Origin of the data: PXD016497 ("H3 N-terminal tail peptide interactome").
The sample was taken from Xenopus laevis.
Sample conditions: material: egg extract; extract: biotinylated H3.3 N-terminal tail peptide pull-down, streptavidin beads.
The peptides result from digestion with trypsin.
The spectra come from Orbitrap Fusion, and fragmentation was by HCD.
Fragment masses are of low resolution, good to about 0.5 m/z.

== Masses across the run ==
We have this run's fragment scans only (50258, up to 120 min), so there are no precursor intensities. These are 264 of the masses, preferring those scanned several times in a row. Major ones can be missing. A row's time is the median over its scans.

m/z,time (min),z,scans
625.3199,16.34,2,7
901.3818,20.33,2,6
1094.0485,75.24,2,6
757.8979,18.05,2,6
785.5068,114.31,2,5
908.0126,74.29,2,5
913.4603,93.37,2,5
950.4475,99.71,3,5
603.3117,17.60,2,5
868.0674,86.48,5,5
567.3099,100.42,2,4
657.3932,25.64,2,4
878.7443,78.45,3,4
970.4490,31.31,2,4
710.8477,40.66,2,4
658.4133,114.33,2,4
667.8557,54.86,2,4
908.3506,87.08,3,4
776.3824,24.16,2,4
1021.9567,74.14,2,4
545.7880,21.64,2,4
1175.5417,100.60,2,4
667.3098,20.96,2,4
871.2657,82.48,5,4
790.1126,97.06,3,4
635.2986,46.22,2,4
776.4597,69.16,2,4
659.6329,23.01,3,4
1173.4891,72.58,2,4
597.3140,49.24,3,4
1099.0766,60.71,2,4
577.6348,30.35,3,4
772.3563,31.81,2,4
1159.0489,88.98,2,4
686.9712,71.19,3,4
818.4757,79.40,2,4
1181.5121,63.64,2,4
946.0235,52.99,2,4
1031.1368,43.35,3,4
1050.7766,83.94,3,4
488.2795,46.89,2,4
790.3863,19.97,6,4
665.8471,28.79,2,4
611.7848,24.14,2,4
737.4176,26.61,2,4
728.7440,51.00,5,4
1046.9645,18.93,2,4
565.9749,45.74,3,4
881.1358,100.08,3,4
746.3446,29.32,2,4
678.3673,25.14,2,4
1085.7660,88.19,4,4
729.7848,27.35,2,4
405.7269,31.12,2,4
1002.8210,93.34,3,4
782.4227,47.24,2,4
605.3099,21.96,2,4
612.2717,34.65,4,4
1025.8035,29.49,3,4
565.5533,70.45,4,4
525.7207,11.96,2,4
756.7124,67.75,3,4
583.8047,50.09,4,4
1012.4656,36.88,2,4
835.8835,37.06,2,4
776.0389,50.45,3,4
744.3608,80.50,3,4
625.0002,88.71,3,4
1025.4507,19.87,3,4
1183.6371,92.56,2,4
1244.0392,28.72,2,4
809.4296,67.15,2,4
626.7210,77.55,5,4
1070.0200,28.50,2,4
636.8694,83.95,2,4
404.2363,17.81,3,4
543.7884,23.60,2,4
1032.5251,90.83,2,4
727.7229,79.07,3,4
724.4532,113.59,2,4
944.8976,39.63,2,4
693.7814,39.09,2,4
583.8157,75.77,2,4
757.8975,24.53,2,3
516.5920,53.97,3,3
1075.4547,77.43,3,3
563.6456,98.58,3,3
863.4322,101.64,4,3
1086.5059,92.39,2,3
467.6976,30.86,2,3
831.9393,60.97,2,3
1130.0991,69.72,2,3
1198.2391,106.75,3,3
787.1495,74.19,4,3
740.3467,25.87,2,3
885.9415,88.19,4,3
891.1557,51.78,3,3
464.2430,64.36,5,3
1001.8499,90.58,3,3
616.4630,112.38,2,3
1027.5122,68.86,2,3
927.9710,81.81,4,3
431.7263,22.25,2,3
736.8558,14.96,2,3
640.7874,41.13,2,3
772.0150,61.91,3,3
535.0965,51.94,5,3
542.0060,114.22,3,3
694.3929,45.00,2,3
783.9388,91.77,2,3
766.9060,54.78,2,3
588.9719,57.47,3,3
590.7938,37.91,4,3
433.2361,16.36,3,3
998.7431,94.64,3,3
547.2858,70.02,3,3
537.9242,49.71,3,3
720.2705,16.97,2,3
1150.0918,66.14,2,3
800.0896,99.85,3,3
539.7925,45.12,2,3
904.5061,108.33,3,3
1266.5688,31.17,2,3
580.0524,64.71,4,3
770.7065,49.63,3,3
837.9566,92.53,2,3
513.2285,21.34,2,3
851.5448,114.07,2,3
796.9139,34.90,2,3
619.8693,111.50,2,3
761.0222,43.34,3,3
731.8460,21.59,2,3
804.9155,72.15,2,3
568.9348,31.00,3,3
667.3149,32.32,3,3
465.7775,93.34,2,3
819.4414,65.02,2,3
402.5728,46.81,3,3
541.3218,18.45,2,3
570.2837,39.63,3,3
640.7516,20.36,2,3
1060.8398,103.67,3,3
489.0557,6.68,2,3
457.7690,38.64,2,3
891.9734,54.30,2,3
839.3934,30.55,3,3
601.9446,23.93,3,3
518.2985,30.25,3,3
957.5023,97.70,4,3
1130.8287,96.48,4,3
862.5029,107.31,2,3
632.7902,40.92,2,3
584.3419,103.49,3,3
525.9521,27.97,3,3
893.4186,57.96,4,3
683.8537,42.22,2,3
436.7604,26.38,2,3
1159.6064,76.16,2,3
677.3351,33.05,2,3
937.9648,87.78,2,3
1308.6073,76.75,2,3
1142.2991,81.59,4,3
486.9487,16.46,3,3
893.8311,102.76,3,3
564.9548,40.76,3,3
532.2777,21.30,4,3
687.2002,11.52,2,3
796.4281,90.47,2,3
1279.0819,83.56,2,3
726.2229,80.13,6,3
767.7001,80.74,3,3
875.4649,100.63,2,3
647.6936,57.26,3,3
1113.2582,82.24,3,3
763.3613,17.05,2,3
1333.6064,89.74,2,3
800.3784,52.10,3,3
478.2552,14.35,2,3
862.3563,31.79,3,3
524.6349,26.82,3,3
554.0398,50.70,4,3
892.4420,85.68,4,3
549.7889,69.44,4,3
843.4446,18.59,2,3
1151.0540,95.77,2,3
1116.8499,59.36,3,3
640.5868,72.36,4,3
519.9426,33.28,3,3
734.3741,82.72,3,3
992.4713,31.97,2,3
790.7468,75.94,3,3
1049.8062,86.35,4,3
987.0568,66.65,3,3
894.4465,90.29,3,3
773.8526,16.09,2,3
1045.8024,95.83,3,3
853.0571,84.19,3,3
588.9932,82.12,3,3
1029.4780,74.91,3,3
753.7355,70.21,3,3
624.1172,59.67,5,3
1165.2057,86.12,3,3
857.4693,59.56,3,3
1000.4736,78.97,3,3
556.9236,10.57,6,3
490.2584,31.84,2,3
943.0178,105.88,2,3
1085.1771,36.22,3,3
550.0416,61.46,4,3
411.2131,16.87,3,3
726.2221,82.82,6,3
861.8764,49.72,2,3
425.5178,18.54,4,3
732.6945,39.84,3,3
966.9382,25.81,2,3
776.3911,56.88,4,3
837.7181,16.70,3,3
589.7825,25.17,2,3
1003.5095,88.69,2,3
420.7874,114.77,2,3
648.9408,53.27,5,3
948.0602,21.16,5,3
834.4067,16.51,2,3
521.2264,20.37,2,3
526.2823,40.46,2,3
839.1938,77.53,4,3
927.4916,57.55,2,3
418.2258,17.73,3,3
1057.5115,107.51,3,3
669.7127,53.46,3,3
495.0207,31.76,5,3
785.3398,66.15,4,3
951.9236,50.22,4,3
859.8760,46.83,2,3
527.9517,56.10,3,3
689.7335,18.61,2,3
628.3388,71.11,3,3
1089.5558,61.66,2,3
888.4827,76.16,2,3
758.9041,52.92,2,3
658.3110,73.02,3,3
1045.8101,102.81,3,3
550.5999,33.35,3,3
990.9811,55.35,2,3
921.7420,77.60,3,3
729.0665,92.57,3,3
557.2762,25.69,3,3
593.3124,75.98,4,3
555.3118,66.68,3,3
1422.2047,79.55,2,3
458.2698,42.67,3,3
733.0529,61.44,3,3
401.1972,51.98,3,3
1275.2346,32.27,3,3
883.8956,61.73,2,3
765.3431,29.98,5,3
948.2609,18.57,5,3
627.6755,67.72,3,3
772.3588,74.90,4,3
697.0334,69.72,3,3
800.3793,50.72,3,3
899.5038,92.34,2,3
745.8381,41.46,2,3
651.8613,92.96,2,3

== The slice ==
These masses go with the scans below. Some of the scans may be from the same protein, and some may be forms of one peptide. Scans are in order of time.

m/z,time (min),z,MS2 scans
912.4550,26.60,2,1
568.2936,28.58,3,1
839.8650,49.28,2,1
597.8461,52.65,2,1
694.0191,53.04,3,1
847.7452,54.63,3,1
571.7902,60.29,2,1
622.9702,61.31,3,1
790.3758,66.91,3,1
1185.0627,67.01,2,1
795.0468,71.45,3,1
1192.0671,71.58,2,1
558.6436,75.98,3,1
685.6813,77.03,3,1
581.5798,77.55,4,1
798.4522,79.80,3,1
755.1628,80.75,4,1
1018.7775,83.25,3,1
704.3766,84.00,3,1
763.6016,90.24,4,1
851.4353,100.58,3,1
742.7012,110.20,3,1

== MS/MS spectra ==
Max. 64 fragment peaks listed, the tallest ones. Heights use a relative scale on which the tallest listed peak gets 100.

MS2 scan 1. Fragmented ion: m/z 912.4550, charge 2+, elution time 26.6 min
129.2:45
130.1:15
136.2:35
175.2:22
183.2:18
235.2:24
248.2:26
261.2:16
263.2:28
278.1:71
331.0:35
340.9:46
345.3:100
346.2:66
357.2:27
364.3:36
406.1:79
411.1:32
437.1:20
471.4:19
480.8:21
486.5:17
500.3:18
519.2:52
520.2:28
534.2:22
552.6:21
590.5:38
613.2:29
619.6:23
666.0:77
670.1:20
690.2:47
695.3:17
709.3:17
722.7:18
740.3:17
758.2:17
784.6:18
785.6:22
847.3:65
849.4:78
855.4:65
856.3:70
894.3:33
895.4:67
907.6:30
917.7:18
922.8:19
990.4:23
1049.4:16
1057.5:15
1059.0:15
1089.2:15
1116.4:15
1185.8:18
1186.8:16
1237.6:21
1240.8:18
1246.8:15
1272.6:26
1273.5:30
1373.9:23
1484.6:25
Marked peaks:
357.2 y3 +PLK
486.5 y4 +E
758.2 y7 +SAN
855.4 y8 +P
1185.8 y11 +TQT
1272.6 y12 +S
1373.9 y13 +T
263.2 b2 +YV
364.3 b3 +T
740.3 b7
129.2 y1-18
534.2 b5-18
1049.4 b10-17
235.2 a2
1186.8 y11 isotope
Peptide: YVTSTSTQTPSANEPLK
Conf.: very high, 99%
Protein: G-protein coupled receptors family 1 profile domain-containing protein (XELAEV_18014125mg, A0A974DHT3)

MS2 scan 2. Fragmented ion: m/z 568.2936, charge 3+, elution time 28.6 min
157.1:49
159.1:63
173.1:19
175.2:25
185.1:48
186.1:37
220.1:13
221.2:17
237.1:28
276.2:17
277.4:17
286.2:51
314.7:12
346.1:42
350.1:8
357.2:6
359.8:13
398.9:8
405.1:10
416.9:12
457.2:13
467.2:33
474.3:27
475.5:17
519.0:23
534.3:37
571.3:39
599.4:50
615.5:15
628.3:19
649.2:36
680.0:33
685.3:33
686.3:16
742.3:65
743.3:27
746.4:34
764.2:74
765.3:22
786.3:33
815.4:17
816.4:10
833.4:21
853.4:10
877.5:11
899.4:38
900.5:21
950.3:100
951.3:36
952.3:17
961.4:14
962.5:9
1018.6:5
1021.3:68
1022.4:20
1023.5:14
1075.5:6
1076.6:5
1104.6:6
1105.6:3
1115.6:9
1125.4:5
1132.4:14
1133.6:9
Marked peaks:
175.2 y1 +R
346.1 y4 +GGG
474.3 y5 +Q
571.3 y6 +P
286.2 y6(2+)
628.3 y7 +G
314.7 y7(2+)
685.3 y8 +G
742.3 y9 +G
1104.6 y12 +FSQ
357.2 b3 +SIR
599.4 b5 +LE
746.4 b6 +F
833.4 b7 +S
961.4 b8 +Q
1018.6 b9 +G
1075.5 b10 +G
1132.4 b11 +G
615.5 b12(2+) +P
157.1 y1-18
457.2 y5-17
853.4 y10-17
815.4 b7-18
173.1 a2
686.3 y8 isotope
743.3 y9 isotope
962.5 b8 isotope
1076.6 b10 isotope
1105.6 y12 isotope
1133.6 b11 isotope
Peptide: SIRLEFSQGGGPQGGGR
Conf.: very high, 99%
Protein: Nucleolin (ncl, P20397)

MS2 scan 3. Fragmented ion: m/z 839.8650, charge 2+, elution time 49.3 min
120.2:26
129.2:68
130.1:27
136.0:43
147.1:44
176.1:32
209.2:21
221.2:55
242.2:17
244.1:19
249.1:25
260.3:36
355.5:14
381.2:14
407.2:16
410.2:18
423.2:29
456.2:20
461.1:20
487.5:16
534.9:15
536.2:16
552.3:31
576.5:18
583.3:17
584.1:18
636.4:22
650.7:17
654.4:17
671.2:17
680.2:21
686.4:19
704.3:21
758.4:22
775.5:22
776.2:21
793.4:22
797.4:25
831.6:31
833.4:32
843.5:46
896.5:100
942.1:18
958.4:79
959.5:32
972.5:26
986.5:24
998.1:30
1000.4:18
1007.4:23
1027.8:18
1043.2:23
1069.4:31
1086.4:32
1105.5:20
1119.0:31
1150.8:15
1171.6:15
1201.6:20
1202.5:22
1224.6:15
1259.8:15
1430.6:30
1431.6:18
Marked peaks:
147.1 y1 +K
260.3 y2 +L
423.2 y3 +Y
552.3 y4 +E
680.2 y5 +Q
843.5 y6 +Y
958.4 y7 +D
1086.4 y8 +Q
1201.6 y9 +D
1430.6 y11 +DN
249.1 b2 +FT
129.2 y1-18
242.2 y2-18
534.9 y8-18(2+)
461.1 b4-17
704.3 b6-17
221.2 a2
136.0 immonium Y
959.5 y7 isotope
1431.6 y11 isotope
Peptide: FTDNDQDYQEYLK
Conf.: very high, 99%
Protein: RNMT-activating mini protein (XELAEV_18018269mg, A0A974DEQ8)

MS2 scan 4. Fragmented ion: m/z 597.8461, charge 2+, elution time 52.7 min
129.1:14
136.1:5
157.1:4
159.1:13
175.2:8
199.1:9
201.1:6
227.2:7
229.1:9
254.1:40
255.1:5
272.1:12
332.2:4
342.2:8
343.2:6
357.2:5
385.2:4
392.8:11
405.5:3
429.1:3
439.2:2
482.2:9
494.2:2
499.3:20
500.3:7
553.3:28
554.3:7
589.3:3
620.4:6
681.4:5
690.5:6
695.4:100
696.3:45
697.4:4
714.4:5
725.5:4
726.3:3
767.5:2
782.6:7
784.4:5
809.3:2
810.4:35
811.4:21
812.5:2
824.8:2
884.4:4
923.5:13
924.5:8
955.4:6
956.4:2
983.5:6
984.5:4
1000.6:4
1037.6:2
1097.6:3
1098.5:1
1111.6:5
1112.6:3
Marked peaks:
175.2 y1 +R
499.3 y4 +PQV
695.4 y6 +PV
810.4 y7 +D
923.5 y8 +I
159.1 b2 +AS
272.1 b3 +L
500.3 b5 +ID
157.1 y1-18
553.3 y10-18(2+)
254.1 b3-18
357.2 a4
482.2 b5-18 or y4-17
811.4 y7 isotope
924.5 y8 isotope
Peptide: ASLIDPVPQVR
Conf.: very high, 99%
Protein: EIF-2-alpha kinase activator GCN1 (gcn1.L, A0A1L8I066)

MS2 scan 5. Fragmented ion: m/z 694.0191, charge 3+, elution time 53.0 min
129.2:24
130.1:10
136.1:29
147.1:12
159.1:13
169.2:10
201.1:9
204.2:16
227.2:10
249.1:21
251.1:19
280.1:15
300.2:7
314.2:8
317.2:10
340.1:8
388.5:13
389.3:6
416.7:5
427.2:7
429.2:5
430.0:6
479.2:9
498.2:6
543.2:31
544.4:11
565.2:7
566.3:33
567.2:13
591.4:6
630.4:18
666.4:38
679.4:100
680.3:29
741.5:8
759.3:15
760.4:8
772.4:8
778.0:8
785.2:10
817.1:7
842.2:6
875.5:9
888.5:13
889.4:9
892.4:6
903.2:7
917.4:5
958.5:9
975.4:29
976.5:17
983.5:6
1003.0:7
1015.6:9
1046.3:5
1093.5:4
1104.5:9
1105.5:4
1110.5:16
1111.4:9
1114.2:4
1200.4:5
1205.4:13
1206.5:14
Marked peaks:
147.1 y1 +K
204.2 y2 +G
317.2 y3 +L
159.1 y3(2+)
543.2 y5 +PE
630.4 y6 +S
759.3 y7 +E
888.5 y8 +E
975.4 y9 +S
1104.5 y10 +E
1205.4 y11 +T
251.1 b2 +HL
566.3 b5 +ISD
679.4 b6 +I
340.1 b6(2+)
875.5 b8 +PV
300.2 y3-17
429.2 y4-17
479.2 y9-18(2+)
958.5 b9-18 or b18-18(2+)
544.4 y5 isotope
567.2 b5 isotope
680.3 b6 isotope
760.4 y7 isotope
889.4 y8 isotope
Peptide: HLISDIPVTESEESPELGK
Conf.: very high, 99%
Protein: EIF-2-alpha kinase activator GCN1 (gcn1.L, A0A1L8I066)

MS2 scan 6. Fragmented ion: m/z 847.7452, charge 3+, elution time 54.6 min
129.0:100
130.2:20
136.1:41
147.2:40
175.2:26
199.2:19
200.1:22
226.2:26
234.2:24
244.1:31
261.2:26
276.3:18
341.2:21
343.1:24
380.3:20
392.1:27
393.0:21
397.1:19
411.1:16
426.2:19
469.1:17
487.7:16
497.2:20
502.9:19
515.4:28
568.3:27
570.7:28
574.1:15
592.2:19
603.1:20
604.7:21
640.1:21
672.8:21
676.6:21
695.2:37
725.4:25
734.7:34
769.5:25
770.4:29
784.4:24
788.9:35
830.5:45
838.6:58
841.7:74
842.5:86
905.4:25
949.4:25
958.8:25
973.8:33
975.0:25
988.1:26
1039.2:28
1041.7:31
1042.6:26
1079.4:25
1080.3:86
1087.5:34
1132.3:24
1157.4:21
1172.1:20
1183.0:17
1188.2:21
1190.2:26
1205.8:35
Marked peaks:
147.2 y1 +K
261.2 y2 +N
392.1 y3 +M
592.2 y5 +TV
515.4 y9(2+)
1157.4 y10 +Q
725.4 y12(2+) +EY
200.1 b2 +QA
497.2 b6-17
129.0 y1-18 or b3(2+)
426.2 b5-17 or b9(2+)
905.4 b10-17 or y16-18(2+)
841.7 precursor-18(3+)
136.1 immonium Y
Peptide: QAGADALSHAVAEYQHQATTVMNK
Conf.: high, 90%
Protein: EIF-2-alpha kinase activator GCN1 (gcn1.L, A0A1L8I066)

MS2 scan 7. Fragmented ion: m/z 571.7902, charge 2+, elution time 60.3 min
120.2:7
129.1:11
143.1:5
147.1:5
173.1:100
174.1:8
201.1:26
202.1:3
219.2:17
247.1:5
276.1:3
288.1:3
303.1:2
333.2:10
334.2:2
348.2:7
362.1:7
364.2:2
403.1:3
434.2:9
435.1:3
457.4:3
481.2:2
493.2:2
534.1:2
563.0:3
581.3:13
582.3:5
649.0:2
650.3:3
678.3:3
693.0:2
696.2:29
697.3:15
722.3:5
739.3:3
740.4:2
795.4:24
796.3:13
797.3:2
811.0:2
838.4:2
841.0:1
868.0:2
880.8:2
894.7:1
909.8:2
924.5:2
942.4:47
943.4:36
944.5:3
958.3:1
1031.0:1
Marked peaks:
147.1 y1 +K
276.1 y2 +E
333.2 y3 +G
434.2 y4 +T
581.3 y5 +F
696.2 y6 +D
795.4 y7 +V
942.4 y8 +F
201.1 b2 +SI
348.2 b3 +F
129.1 y1-18
678.3 y6-18
924.5 y8-18
173.1 a2
435.1 y4 isotope
582.3 y5 isotope
697.3 y6 isotope
796.3 y7 isotope
943.4 y8 isotope
Peptide: SIFVDFTGEK
Conf.: low, 50%
Other candidates: SLFVDFTGEK - low, 50%
Mass alone cannot separate the I and L versions.
Protein: Nucleolin (ncl, P20397)

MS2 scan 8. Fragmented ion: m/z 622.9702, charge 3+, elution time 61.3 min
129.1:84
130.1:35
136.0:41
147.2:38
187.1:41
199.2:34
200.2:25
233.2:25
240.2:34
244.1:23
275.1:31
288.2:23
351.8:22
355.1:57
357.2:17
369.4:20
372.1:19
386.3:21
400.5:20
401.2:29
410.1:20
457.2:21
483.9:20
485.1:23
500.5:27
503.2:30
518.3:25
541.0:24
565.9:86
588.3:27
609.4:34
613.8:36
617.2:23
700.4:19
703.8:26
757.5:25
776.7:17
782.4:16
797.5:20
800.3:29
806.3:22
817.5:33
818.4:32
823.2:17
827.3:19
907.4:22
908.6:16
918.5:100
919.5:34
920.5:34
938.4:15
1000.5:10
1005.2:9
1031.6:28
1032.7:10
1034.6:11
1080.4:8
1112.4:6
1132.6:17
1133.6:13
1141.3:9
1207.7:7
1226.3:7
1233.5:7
Marked peaks:
147.2 y1 +K
275.1 y2 +K
518.3 y4 +QD
351.8 y6(2+) +AI
817.5 y7 +D
918.5 y8 +T
1031.6 y9 +L
1132.6 y10 +T
1233.5 y11 +T
806.3 y14(2+) +DMM
372.1 b3 +QQD
503.2 b4 +M
485.1 b4-18
129.1 y1-18 or b2(2+)
919.5 y8 isotope
1032.7 y9 isotope
1133.6 y10 isotope
Peptide: QQDMMTTLTDAIQDKK
Conf.: very high, 99%
Protein: EIF-2-alpha kinase activator GCN1 (gcn1.L, A0A1L8I066)

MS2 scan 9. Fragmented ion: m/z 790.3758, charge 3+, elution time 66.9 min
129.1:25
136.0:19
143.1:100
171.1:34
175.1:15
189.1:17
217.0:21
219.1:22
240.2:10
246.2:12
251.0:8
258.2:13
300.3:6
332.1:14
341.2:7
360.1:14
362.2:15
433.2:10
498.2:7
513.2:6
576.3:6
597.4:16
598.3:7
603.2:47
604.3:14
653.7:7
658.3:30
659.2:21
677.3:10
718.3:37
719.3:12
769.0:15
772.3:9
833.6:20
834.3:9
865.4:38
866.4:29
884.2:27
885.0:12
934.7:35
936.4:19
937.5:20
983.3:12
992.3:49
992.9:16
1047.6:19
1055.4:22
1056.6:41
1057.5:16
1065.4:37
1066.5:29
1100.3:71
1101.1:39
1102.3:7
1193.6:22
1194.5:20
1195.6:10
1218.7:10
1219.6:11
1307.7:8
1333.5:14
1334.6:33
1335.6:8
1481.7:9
Marked peaks:
175.1 y1 +R
246.2 y2 +A
360.1 y3 +N
718.3 y7
865.4 y8 +F
433.2 y8(2+)
936.4 y9 +A
1065.4 y10 +E
1193.6 y11 +K
597.4 y11(2+)
653.7 y12(2+) +L
769.0 y14(2+) +ET
513.2 y14(3+)
833.6 y15(2+) +E
934.7 y17(2+) +TT
992.3 y18(2+) +D
1056.6 y19(2+) +E
1100.3 y20(2+) +S
171.1 b2 +GL
258.2 b3 +S
1047.6 y19-18(2+)
240.2 b3-18
143.1 a2
603.2 y6 or b6
884.2 y16(2+) or b16(2+)
719.3 y7 isotope
1066.5 y10 isotope
1194.5 y11 isotope
Peptide: GLSEDTTEETLKEAFDGSVNAR
Conf.: very high, 99%
Protein: Nucleolin (ncl, P20397)

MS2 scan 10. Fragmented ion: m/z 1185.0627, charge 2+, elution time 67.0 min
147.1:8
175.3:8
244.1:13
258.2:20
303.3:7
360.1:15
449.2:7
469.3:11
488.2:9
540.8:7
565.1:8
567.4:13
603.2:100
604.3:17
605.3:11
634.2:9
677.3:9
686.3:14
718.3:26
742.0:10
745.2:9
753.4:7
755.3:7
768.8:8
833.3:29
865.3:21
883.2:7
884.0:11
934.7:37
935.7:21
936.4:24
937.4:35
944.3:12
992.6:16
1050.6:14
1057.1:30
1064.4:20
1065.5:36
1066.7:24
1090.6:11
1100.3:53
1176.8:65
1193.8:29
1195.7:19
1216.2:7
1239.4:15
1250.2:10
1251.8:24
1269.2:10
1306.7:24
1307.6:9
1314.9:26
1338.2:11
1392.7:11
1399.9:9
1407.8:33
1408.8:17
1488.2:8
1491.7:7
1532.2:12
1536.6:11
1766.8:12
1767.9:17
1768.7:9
The same neutral mass as scan 9, in a different charge state and at about the same time. Recurring here: that scan's y7, y8, y9, y10, y11, y14(2+), y17(2+) and y20(2+).
Marked peaks:
175.3 y1 +R
360.1 y3 +NA
718.3 y7
865.3 y8 +F
936.4 y9 +A
1065.5 y10 +E
1193.8 y11 +K
1306.7 y12 +L
1407.8 y13 +T
1536.6 y14 +E
768.8 y14(2+)
934.7 y17(2+) +TTE
1100.3 y20(2+) +SED
258.2 b3 +GLS
833.3 b8
686.3 b7-18
944.3 b9-18
603.2 b6 or y6
884.0 y16(2+) or b16(2+)
1766.8 y16 or b16
1307.6 y12 isotope
1408.8 y13 isotope
Peptide: GLSEDTTEETLKEAFDGSVNAR
Conf.: very high, 99%
Protein: Nucleolin (ncl, P20397)

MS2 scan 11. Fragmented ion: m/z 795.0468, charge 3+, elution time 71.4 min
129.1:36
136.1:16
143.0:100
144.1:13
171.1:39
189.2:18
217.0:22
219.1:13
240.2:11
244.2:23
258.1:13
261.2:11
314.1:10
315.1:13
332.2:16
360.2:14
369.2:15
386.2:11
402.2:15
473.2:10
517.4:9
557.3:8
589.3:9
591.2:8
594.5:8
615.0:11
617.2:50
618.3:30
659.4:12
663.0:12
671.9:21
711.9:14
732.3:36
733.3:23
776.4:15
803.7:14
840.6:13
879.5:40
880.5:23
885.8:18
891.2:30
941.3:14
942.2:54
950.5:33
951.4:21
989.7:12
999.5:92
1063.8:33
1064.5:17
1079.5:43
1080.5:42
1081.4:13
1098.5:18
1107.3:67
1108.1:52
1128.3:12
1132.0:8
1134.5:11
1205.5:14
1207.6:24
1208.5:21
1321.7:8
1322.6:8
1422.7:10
Marked peaks:
360.2 y3 +NAR
473.2 y4 +I
617.2 y6 +GS
732.3 y7 +D
879.5 y8 +F
950.5 y9 +A
1079.5 y10 +E
1207.6 y11 +K
711.9 y13(2+) +TL
840.6 y15(2+) +EE
891.2 y16(2+) +T
594.5 y16(3+)
941.3 y17(2+) +T
1063.8 y19(2+) +ED
1107.3 y20(2+) +S
171.1 b2 +GL
258.1 b3 +S
240.2 b3-18
369.2 b4-18
143.0 a2
880.5 y8 isotope
951.4 y9 isotope
1208.5 y11 isotope
Peptide: GLSEDTTEETLKEAFDGSINAR
Conf.: very high, 99%
Protein: a variant or close relative of Nucleolin (ncl, P20397)

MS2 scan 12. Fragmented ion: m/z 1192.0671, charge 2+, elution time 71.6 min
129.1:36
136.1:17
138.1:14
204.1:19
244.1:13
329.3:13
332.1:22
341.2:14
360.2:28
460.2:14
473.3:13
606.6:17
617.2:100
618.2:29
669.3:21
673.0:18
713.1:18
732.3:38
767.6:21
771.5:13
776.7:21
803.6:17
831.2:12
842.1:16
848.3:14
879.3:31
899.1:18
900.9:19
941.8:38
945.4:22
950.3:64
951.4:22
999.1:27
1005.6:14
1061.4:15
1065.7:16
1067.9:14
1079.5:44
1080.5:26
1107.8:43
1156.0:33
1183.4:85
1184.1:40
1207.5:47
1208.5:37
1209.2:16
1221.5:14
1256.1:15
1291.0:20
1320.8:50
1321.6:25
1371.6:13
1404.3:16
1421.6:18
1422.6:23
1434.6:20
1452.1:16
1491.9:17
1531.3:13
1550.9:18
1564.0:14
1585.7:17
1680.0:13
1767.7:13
Same neutral mass as scan 11, at another charge and at about the same time. The peaks in common include scan 11's y3, y4, y6, y7, y8, y9, y10 and y11.
Marked peaks:
360.2 y3 +NAR
473.3 y4 +I
617.2 y6 +GS
732.3 y7 +D
879.3 y8 +F
950.3 y9 +A
1079.5 y10 +E
1207.5 y11 +K
1320.8 y12 +L
1421.6 y13 +T
1550.9 y14 +E
941.8 y17(2+) +TTE
999.1 y18(2+) +D
1061.4 y10-18
1183.4 precursor-18(2+)
618.2 y6 isotope
951.4 y9 isotope
1080.5 y10 isotope
1208.5 y11 isotope
Peptide: GLSEDTTEETLKEAFDGSINAR
Conf.: very high, 99%
Protein: a variant or close relative of Nucleolin (ncl, P20397)

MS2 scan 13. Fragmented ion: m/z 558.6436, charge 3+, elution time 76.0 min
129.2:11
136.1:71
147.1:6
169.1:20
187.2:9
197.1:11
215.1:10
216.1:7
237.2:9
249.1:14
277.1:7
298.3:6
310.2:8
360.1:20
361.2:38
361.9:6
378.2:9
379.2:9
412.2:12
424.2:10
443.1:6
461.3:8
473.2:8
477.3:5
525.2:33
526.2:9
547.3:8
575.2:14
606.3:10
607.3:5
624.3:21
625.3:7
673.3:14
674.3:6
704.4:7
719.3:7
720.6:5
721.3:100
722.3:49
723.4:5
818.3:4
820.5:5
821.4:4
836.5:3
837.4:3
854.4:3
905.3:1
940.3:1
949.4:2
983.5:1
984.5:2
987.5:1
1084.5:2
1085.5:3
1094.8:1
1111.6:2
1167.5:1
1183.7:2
Marked peaks:
147.1 y1 +K
310.2 y2 +Y
424.2 y3 +N
525.2 y4 +T
624.3 y5 +V
721.3 y6 +P
361.2 y6(2+)
820.5 y7 +V
983.5 y8 +Y
1084.5 y9 +T
1183.7 y10 +V
277.1 b2 +LY
378.2 b3 +T
854.4 b7
477.3 b8(2+) +V
575.2 b10(2+) +PV
606.3 y5-18
704.4 y6-17
360.1 b3-18
473.2 b4-18
673.3 b6-18
836.5 b7-18
249.1 a2
136.1 immonium Y
526.2 y4 isotope
625.3 y5 isotope
674.3 b6-18 isotope
722.3 y6 isotope
821.4 y7 isotope
Peptide: LYTLVTYVPVTNYK
Conf.: very high, 99%
Protein: Large ribosomal subunit protein eL31 (rpl31, Q6NUH0)

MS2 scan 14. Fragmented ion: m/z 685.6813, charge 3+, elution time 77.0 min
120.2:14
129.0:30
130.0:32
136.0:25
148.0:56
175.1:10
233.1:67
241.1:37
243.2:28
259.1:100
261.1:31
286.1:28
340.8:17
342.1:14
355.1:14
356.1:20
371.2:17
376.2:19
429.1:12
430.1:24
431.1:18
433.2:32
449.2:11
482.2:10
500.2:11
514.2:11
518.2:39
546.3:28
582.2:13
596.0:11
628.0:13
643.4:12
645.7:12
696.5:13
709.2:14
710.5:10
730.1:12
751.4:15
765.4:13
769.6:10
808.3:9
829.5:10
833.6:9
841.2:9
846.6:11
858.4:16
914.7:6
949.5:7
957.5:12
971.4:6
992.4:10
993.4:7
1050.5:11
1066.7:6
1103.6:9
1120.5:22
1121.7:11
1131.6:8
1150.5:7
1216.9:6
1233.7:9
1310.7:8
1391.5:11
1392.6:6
Marked peaks:
148.0 y1 +E
518.2 y4 +QLE
261.1 b2 +FL
376.2 b3 +D
433.2 b4 +G
546.3 b5 +I
709.2 b6 +Y
355.1 b6(2+)
808.3 b7 +V
1310.7 b12
769.6 b14(2+) +VQ
833.6 b15(2+) +Q
130.0 y1-18
259.1 y2-18
500.2 y4-18
243.2 b2-18
696.5 b13-18(2+)
233.1 a2
120.2 immonium F
136.0 immonium Y
Peptide: FLDGIYVSEKGTVQQLEE
Conf.: very high, 99%
Protein: Large ribosomal subunit protein uL6 (XELAEV_18008996mg, A0A974I0J7)

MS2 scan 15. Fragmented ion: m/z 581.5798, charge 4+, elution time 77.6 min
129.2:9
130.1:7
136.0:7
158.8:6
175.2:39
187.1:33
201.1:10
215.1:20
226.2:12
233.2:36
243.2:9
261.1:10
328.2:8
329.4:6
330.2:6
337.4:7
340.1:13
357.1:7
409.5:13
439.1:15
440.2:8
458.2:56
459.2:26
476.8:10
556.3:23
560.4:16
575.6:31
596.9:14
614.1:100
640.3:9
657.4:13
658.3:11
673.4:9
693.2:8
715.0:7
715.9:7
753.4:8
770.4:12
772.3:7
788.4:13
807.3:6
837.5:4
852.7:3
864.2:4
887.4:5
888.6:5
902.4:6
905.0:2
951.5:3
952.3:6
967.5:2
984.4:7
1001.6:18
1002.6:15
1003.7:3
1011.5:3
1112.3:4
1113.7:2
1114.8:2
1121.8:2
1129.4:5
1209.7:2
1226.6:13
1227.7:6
Marked peaks:
175.2 y1 +R
560.4 y5
673.4 y6 +I
337.4 y6(2+)
788.4 y7 +D
887.4 y8 +V
1001.6 y9 +N
1226.6 y11 +PQ
614.1 y11(2+)
409.5 y11(3+)
215.1 b2 +TI
328.2 b3 +L
657.4 b6 +SNQ
770.4 b7 +I
1209.7 y11-17
640.3 b6-17
753.4 b7-17
967.5 b9-17
187.1 a2
556.3 y10-18(2+) or y15(3+)
1227.7 y11 isotope
Peptide: TILSNQIVDIPQNVDISLKGR
Conf.: very high, 99%
Protein: a variant or close relative of Large ribosomal subunit protein uL6 (XELAEV_18008996mg, A0A974I0J7)

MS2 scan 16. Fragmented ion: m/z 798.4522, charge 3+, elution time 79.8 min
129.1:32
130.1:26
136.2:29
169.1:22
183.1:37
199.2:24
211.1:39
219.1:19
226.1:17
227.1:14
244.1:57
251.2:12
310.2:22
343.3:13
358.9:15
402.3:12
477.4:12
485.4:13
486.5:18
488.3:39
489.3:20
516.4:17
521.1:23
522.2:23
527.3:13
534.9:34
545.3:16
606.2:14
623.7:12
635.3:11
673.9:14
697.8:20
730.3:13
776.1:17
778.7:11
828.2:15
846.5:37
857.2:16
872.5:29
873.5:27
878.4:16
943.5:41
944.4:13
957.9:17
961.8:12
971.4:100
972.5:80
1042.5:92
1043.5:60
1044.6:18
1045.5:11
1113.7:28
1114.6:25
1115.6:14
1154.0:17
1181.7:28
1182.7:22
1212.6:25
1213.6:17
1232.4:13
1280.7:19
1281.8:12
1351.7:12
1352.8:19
Marked peaks:
244.1 y2 +PK
488.3 y4 +PF
846.5 y8
1042.5 y10 +PV
1113.7 y11 +A
1212.6 y12 +V
872.5 b8
971.4 b9 +V
486.5 b9(2+)
534.9 b10(2+) +P
1181.7 b11 +I
1280.7 b12 +V
1351.7 b13 +A
129.1 y1-18
226.1 y2-18
199.2 a2
943.5 a9
1043.5 y10 isotope
1114.6 y11 isotope
1182.7 b11 isotope
1213.6 y12 isotope
1281.8 b12 isotope
Peptide: IIERDTSGVPIVAPVSTGLPFPK
Conf.: high, 90%
Protein: RNA polymerase II-associated protein 1 (XELAEV_18041091mg, A0A974C1H2)

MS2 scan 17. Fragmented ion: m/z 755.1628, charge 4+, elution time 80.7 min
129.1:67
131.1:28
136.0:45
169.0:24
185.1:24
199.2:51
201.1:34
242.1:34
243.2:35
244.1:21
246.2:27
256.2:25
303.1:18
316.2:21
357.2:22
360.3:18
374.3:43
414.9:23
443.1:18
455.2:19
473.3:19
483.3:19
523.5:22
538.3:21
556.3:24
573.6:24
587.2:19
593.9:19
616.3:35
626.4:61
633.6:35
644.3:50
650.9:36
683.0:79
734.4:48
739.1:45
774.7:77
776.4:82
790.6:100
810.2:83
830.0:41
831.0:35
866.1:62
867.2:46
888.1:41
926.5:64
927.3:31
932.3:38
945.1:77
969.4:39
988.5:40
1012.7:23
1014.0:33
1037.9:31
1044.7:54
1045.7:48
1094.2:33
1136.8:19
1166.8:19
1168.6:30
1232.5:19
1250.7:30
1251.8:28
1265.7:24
Marked peaks:
246.2 y2 +VK
374.3 y4 +GA
473.3 y5 +V
414.9 y8(2+) +QQV
483.3 y9(2+) +H
1250.7 y12 +GVE
739.1 y14(2+) +LL
774.7 y15(2+) +A
810.2 y16(2+) +A
1166.8 y23(2+)
888.1 y27(3+)
926.5 y28(3+) +D
242.1 b2 +LQ
357.2 b3 +D
129.1 y1-18
455.2 y5-18
1265.7 y25-17(2+) or y25-18(2+)
1251.8 y12 isotope
Peptide: LQDGGSKGVDSLELAALLGVEHQQVVGAVK
Conf.: very high, 99%
Protein: Phenylalanine--tRNA ligase alpha subunit A (farsa-a, Q6AZG6)

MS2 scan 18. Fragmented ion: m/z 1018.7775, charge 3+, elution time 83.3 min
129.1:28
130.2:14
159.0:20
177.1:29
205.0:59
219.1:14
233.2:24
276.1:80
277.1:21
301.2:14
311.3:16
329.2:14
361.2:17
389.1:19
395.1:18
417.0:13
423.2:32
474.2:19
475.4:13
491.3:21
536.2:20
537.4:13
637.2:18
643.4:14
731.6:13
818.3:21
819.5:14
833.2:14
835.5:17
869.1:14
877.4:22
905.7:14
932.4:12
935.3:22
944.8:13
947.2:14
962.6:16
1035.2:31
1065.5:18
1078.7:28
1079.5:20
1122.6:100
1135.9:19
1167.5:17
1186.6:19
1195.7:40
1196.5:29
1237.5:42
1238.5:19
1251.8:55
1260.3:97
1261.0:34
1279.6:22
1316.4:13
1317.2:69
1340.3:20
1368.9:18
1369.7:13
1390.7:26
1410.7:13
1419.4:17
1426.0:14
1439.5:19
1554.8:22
Marked peaks:
361.2 y3 +EGR
474.2 y4 +I
818.3 y7 +NTE
932.4 y8 +N
1122.6 y10 +SC
1237.5 y11 +D
1439.5 y13 +AM
1554.8 y14 +D
877.4 y16(2+) +AK
935.3 y17(2+) +D
1078.7 y20(2+) +SAE
1195.7 y22(2+) +FS
1260.3 y23(2+) +E
1316.4 y24(2+) +I
1426.0 y26(2+) +AF
205.0 b2 +GF
276.1 b3 +A
423.2 b4 +F
536.2 b5 +I
1186.6 b11
177.1 a2
1035.2 y19(2+) or y9
1238.5 y11 isotope
Peptide: GFAFIEFSSAEDAKDAMDSCNNTEIEGR
Conf.: very high, 99%
Protein: Nucleolin (ncl, P20397)

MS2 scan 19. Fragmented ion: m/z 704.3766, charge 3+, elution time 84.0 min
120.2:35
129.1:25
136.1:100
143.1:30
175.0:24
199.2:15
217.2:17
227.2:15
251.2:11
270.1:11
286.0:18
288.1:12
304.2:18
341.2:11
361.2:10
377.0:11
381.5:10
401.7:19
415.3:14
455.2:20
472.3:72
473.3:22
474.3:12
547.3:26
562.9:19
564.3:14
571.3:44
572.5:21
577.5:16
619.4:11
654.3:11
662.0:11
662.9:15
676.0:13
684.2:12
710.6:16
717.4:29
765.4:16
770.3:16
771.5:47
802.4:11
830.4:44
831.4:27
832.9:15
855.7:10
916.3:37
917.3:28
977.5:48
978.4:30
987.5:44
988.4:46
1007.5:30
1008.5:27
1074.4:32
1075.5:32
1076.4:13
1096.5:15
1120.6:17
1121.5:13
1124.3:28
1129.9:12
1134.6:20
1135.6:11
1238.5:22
Marked peaks:
175.0 y1 +R
472.3 y4 +PTV
571.3 y5 +V
684.2 y6 +L
771.5 y7 +S
987.5 y9 +SE
1134.6 y10 +F
547.3 b5
717.4 b7 +AV
830.4 b8 +L
977.5 b9 +F
562.9 b10(2+) +F
455.2 y4-17
120.2 immonium F
473.3 y4 isotope
831.4 b8 isotope
978.4 b9 isotope
1135.6 y10 isotope
Peptide: STSRDAVLFFSESLVPTVR
Conf.: very high, 99%
Protein: EIF-2-alpha kinase activator GCN1 (gcn1.L, A0A1L8I066)

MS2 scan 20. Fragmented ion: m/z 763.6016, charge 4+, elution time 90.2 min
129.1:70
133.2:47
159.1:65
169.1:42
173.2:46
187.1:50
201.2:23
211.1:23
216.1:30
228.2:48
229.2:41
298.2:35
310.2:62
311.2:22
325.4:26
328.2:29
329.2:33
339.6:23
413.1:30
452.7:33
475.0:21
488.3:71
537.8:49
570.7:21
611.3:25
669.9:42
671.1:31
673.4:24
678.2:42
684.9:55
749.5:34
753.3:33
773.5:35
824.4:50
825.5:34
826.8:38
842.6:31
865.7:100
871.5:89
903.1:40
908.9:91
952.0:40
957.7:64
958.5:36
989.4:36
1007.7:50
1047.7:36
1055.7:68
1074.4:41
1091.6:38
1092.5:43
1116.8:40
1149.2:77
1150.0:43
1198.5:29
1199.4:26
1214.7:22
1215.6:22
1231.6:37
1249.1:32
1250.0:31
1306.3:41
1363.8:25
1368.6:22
Marked peaks:
1231.6 y10
1368.6 y11 +H
1091.6 y18(2+)
1149.2 y19(2+) +D
1198.5 y20(2+) +V
1249.1 y21(2+) +T
1306.3 y22(2+) +N
908.9 y23(3+) +I
328.2 b3 +(+42.01)-VSV
842.6 b15(2+)
669.9 b18(3+) +HDA
1214.7 y10-17
570.7 y14-18(3+)
211.1 b2-18
201.2 a2
Peptide: (+42.01)-VSVINTVDTSHEDMIHDAQMDYYGIR
Conf.: very high, 99%
Protein: Protein SEC13 homolog (XELAEV_18023937mg, A0A974D7I0)

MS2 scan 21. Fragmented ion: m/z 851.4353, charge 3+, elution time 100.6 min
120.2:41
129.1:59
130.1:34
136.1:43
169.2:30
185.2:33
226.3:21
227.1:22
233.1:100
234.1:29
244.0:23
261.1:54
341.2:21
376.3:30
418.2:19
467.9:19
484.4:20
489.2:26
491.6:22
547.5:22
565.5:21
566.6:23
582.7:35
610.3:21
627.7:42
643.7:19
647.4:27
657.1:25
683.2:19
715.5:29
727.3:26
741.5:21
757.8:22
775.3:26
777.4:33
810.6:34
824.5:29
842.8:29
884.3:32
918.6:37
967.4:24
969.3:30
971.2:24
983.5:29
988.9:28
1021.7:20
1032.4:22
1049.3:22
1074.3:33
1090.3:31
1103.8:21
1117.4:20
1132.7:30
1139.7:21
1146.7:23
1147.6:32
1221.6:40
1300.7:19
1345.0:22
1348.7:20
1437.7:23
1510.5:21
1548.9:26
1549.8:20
Marked peaks:
376.3 y3 +TKK
489.2 y4 +I
647.4 y6 +SA
1132.7 y10
610.3 y11(2+) +S
1348.7 y12 +E
1548.9 y14 +LS
775.3 y14(2+)
824.5 y15(2+) +V
988.9 y18(2+) +NDV
1146.7 y21(2+) +NDS
261.1 b2 +LF
1117.4 b10
1139.7 b21(2+)
129.1 y1-18
233.1 a2
1032.4 b19(2+) or y19(2+)
120.2 immonium F
1549.8 y14 isotope
Peptide: LFNDSNDVVLSESWDALSAITKK
Conf.: very high, 99%
Protein: EIF-2-alpha kinase activator GCN1 (gcn1.L, A0A1L8I066)

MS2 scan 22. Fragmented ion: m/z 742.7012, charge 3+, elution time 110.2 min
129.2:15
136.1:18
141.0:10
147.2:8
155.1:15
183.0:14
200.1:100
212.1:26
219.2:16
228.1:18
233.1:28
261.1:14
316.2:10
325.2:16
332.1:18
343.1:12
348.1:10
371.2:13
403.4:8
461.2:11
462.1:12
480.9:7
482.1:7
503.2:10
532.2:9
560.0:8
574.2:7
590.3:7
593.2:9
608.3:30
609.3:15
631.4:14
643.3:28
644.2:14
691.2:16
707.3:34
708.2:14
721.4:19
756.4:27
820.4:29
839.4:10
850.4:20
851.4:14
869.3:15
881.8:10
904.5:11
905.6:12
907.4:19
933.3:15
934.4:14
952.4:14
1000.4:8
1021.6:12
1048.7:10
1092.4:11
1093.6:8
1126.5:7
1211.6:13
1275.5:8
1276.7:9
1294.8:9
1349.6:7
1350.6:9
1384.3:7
Marked peaks:
147.2 y1 +K
332.1 y3 +NA
461.2 y4 +E
608.3 y5 +F
721.4 y6 +I
850.4 y7 +E
1092.4 y9 +LQ(+0.98)
1350.6 y11 +EE
1000.4 y17(2+)
228.1 b2 +NI
325.2 b3 +P
503.2 b9(2+)
129.2 y1-18
590.3 y5-18
200.1 a2 or y2-18
136.1 immonium Y
609.3 y5 isotope
851.4 y7 isotope
1093.6 y9 isotope
Peptide: NIPYSTTVEELQ(+0.98)EIFENAK
Conf.: moderate, 70%
Other candidates: NIPYSTTVEELQEIFENAK with an M+1 precursor - very low, 25%
Deamidation and a 13C precursor both add about 1 Da.
Protein: Nucleolin (ncl, P20397)

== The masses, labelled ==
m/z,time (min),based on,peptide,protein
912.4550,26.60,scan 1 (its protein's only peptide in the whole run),YVTSTSTQTPSANEPLK,G-protein coupled receptors family 1 profile domain-containing protein (A0A974DHT3) (rests on one peptide)
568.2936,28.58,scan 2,SIRLEFSQGGGPQGGGR,ncl
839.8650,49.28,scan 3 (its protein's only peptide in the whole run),FTDNDQDYQEYLK,RNMT-activating mini protein (A0A974DEQ8) (rests on one peptide)
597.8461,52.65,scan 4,ASLIDPVPQVR,gcn1.L
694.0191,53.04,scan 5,HLISDIPVTESEESPELGK,gcn1.L
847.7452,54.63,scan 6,QAGADALSHAVAEYQHQATTVMNK,gcn1.L
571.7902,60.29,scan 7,SIFVDFTGEK (I or L uncertain),ncl
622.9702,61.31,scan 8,QQDMMTTLTDAIQDKK,gcn1.L
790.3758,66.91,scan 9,GLSEDTTEETLKEAFDGSVNAR,ncl
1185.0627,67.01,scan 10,GLSEDTTEETLKEAFDGSVNAR,ncl
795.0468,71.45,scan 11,GLSEDTTEETLKEAFDGSINAR,a variant or close relative of ncl
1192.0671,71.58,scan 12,GLSEDTTEETLKEAFDGSINAR,a variant or close relative of ncl
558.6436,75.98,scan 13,LYTLVTYVPVTNYK,rpl31
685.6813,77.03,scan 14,FLDGIYVSEKGTVQQLEE,Large ribosomal subunit protein uL6 (A0A974I0J7)
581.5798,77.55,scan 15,TILSNQIVDIPQNVDISLKGR,a variant or close relative of Large ribosomal subunit protein uL6 (A0A974I0J7)
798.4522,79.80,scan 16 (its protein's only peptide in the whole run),IIERDTSGVPIVAPVSTGLPFPK,RNA polymerase II-associated protein 1 (A0A974C1H2) (rests on one peptide)
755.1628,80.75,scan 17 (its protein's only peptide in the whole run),LQDGGSKGVDSLELAALLGVEHQQVVGAVK,farsa-a (rests on one peptide)
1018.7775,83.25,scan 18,GFAFIEFSSAEDAKDAMDSCNNTEIEGR,ncl
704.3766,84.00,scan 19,STSRDAVLFFSESLVPTVR,gcn1.L
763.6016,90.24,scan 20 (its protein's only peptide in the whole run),(+42.01)-VSVINTVDTSHEDMIHDAQMDYYGIR,Protein SEC13 homolog (A0A974D7I0) (rests on one peptide)
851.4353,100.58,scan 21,LFNDSNDVVLSESWDALSAITKK,gcn1.L
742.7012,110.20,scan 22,NIPYSTTVEELQ(+0.98)EIFENAK (uncertain),ncl

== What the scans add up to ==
- Scans 2, 7, 9, 10, 11, 12, 18 and 22: 6 peptides of Nucleolin (ncl, P20397) or of its close relatives.
- Scans 4, 5, 6, 8, 19 and 21: 6 peptides of EIF-2-alpha kinase activator GCN1 (gcn1.L, A0A1L8I066). These scans cover residues 647-665, 1204-1227, 1442-1457, 1691-1701, 2020-2038 and 2227-2249 of its 2698 residues.
- Scans 14 and 15: 2 peptides of Large ribosomal subunit protein uL6 (XELAEV_18008996mg, A0A974I0J7) or of its close relatives.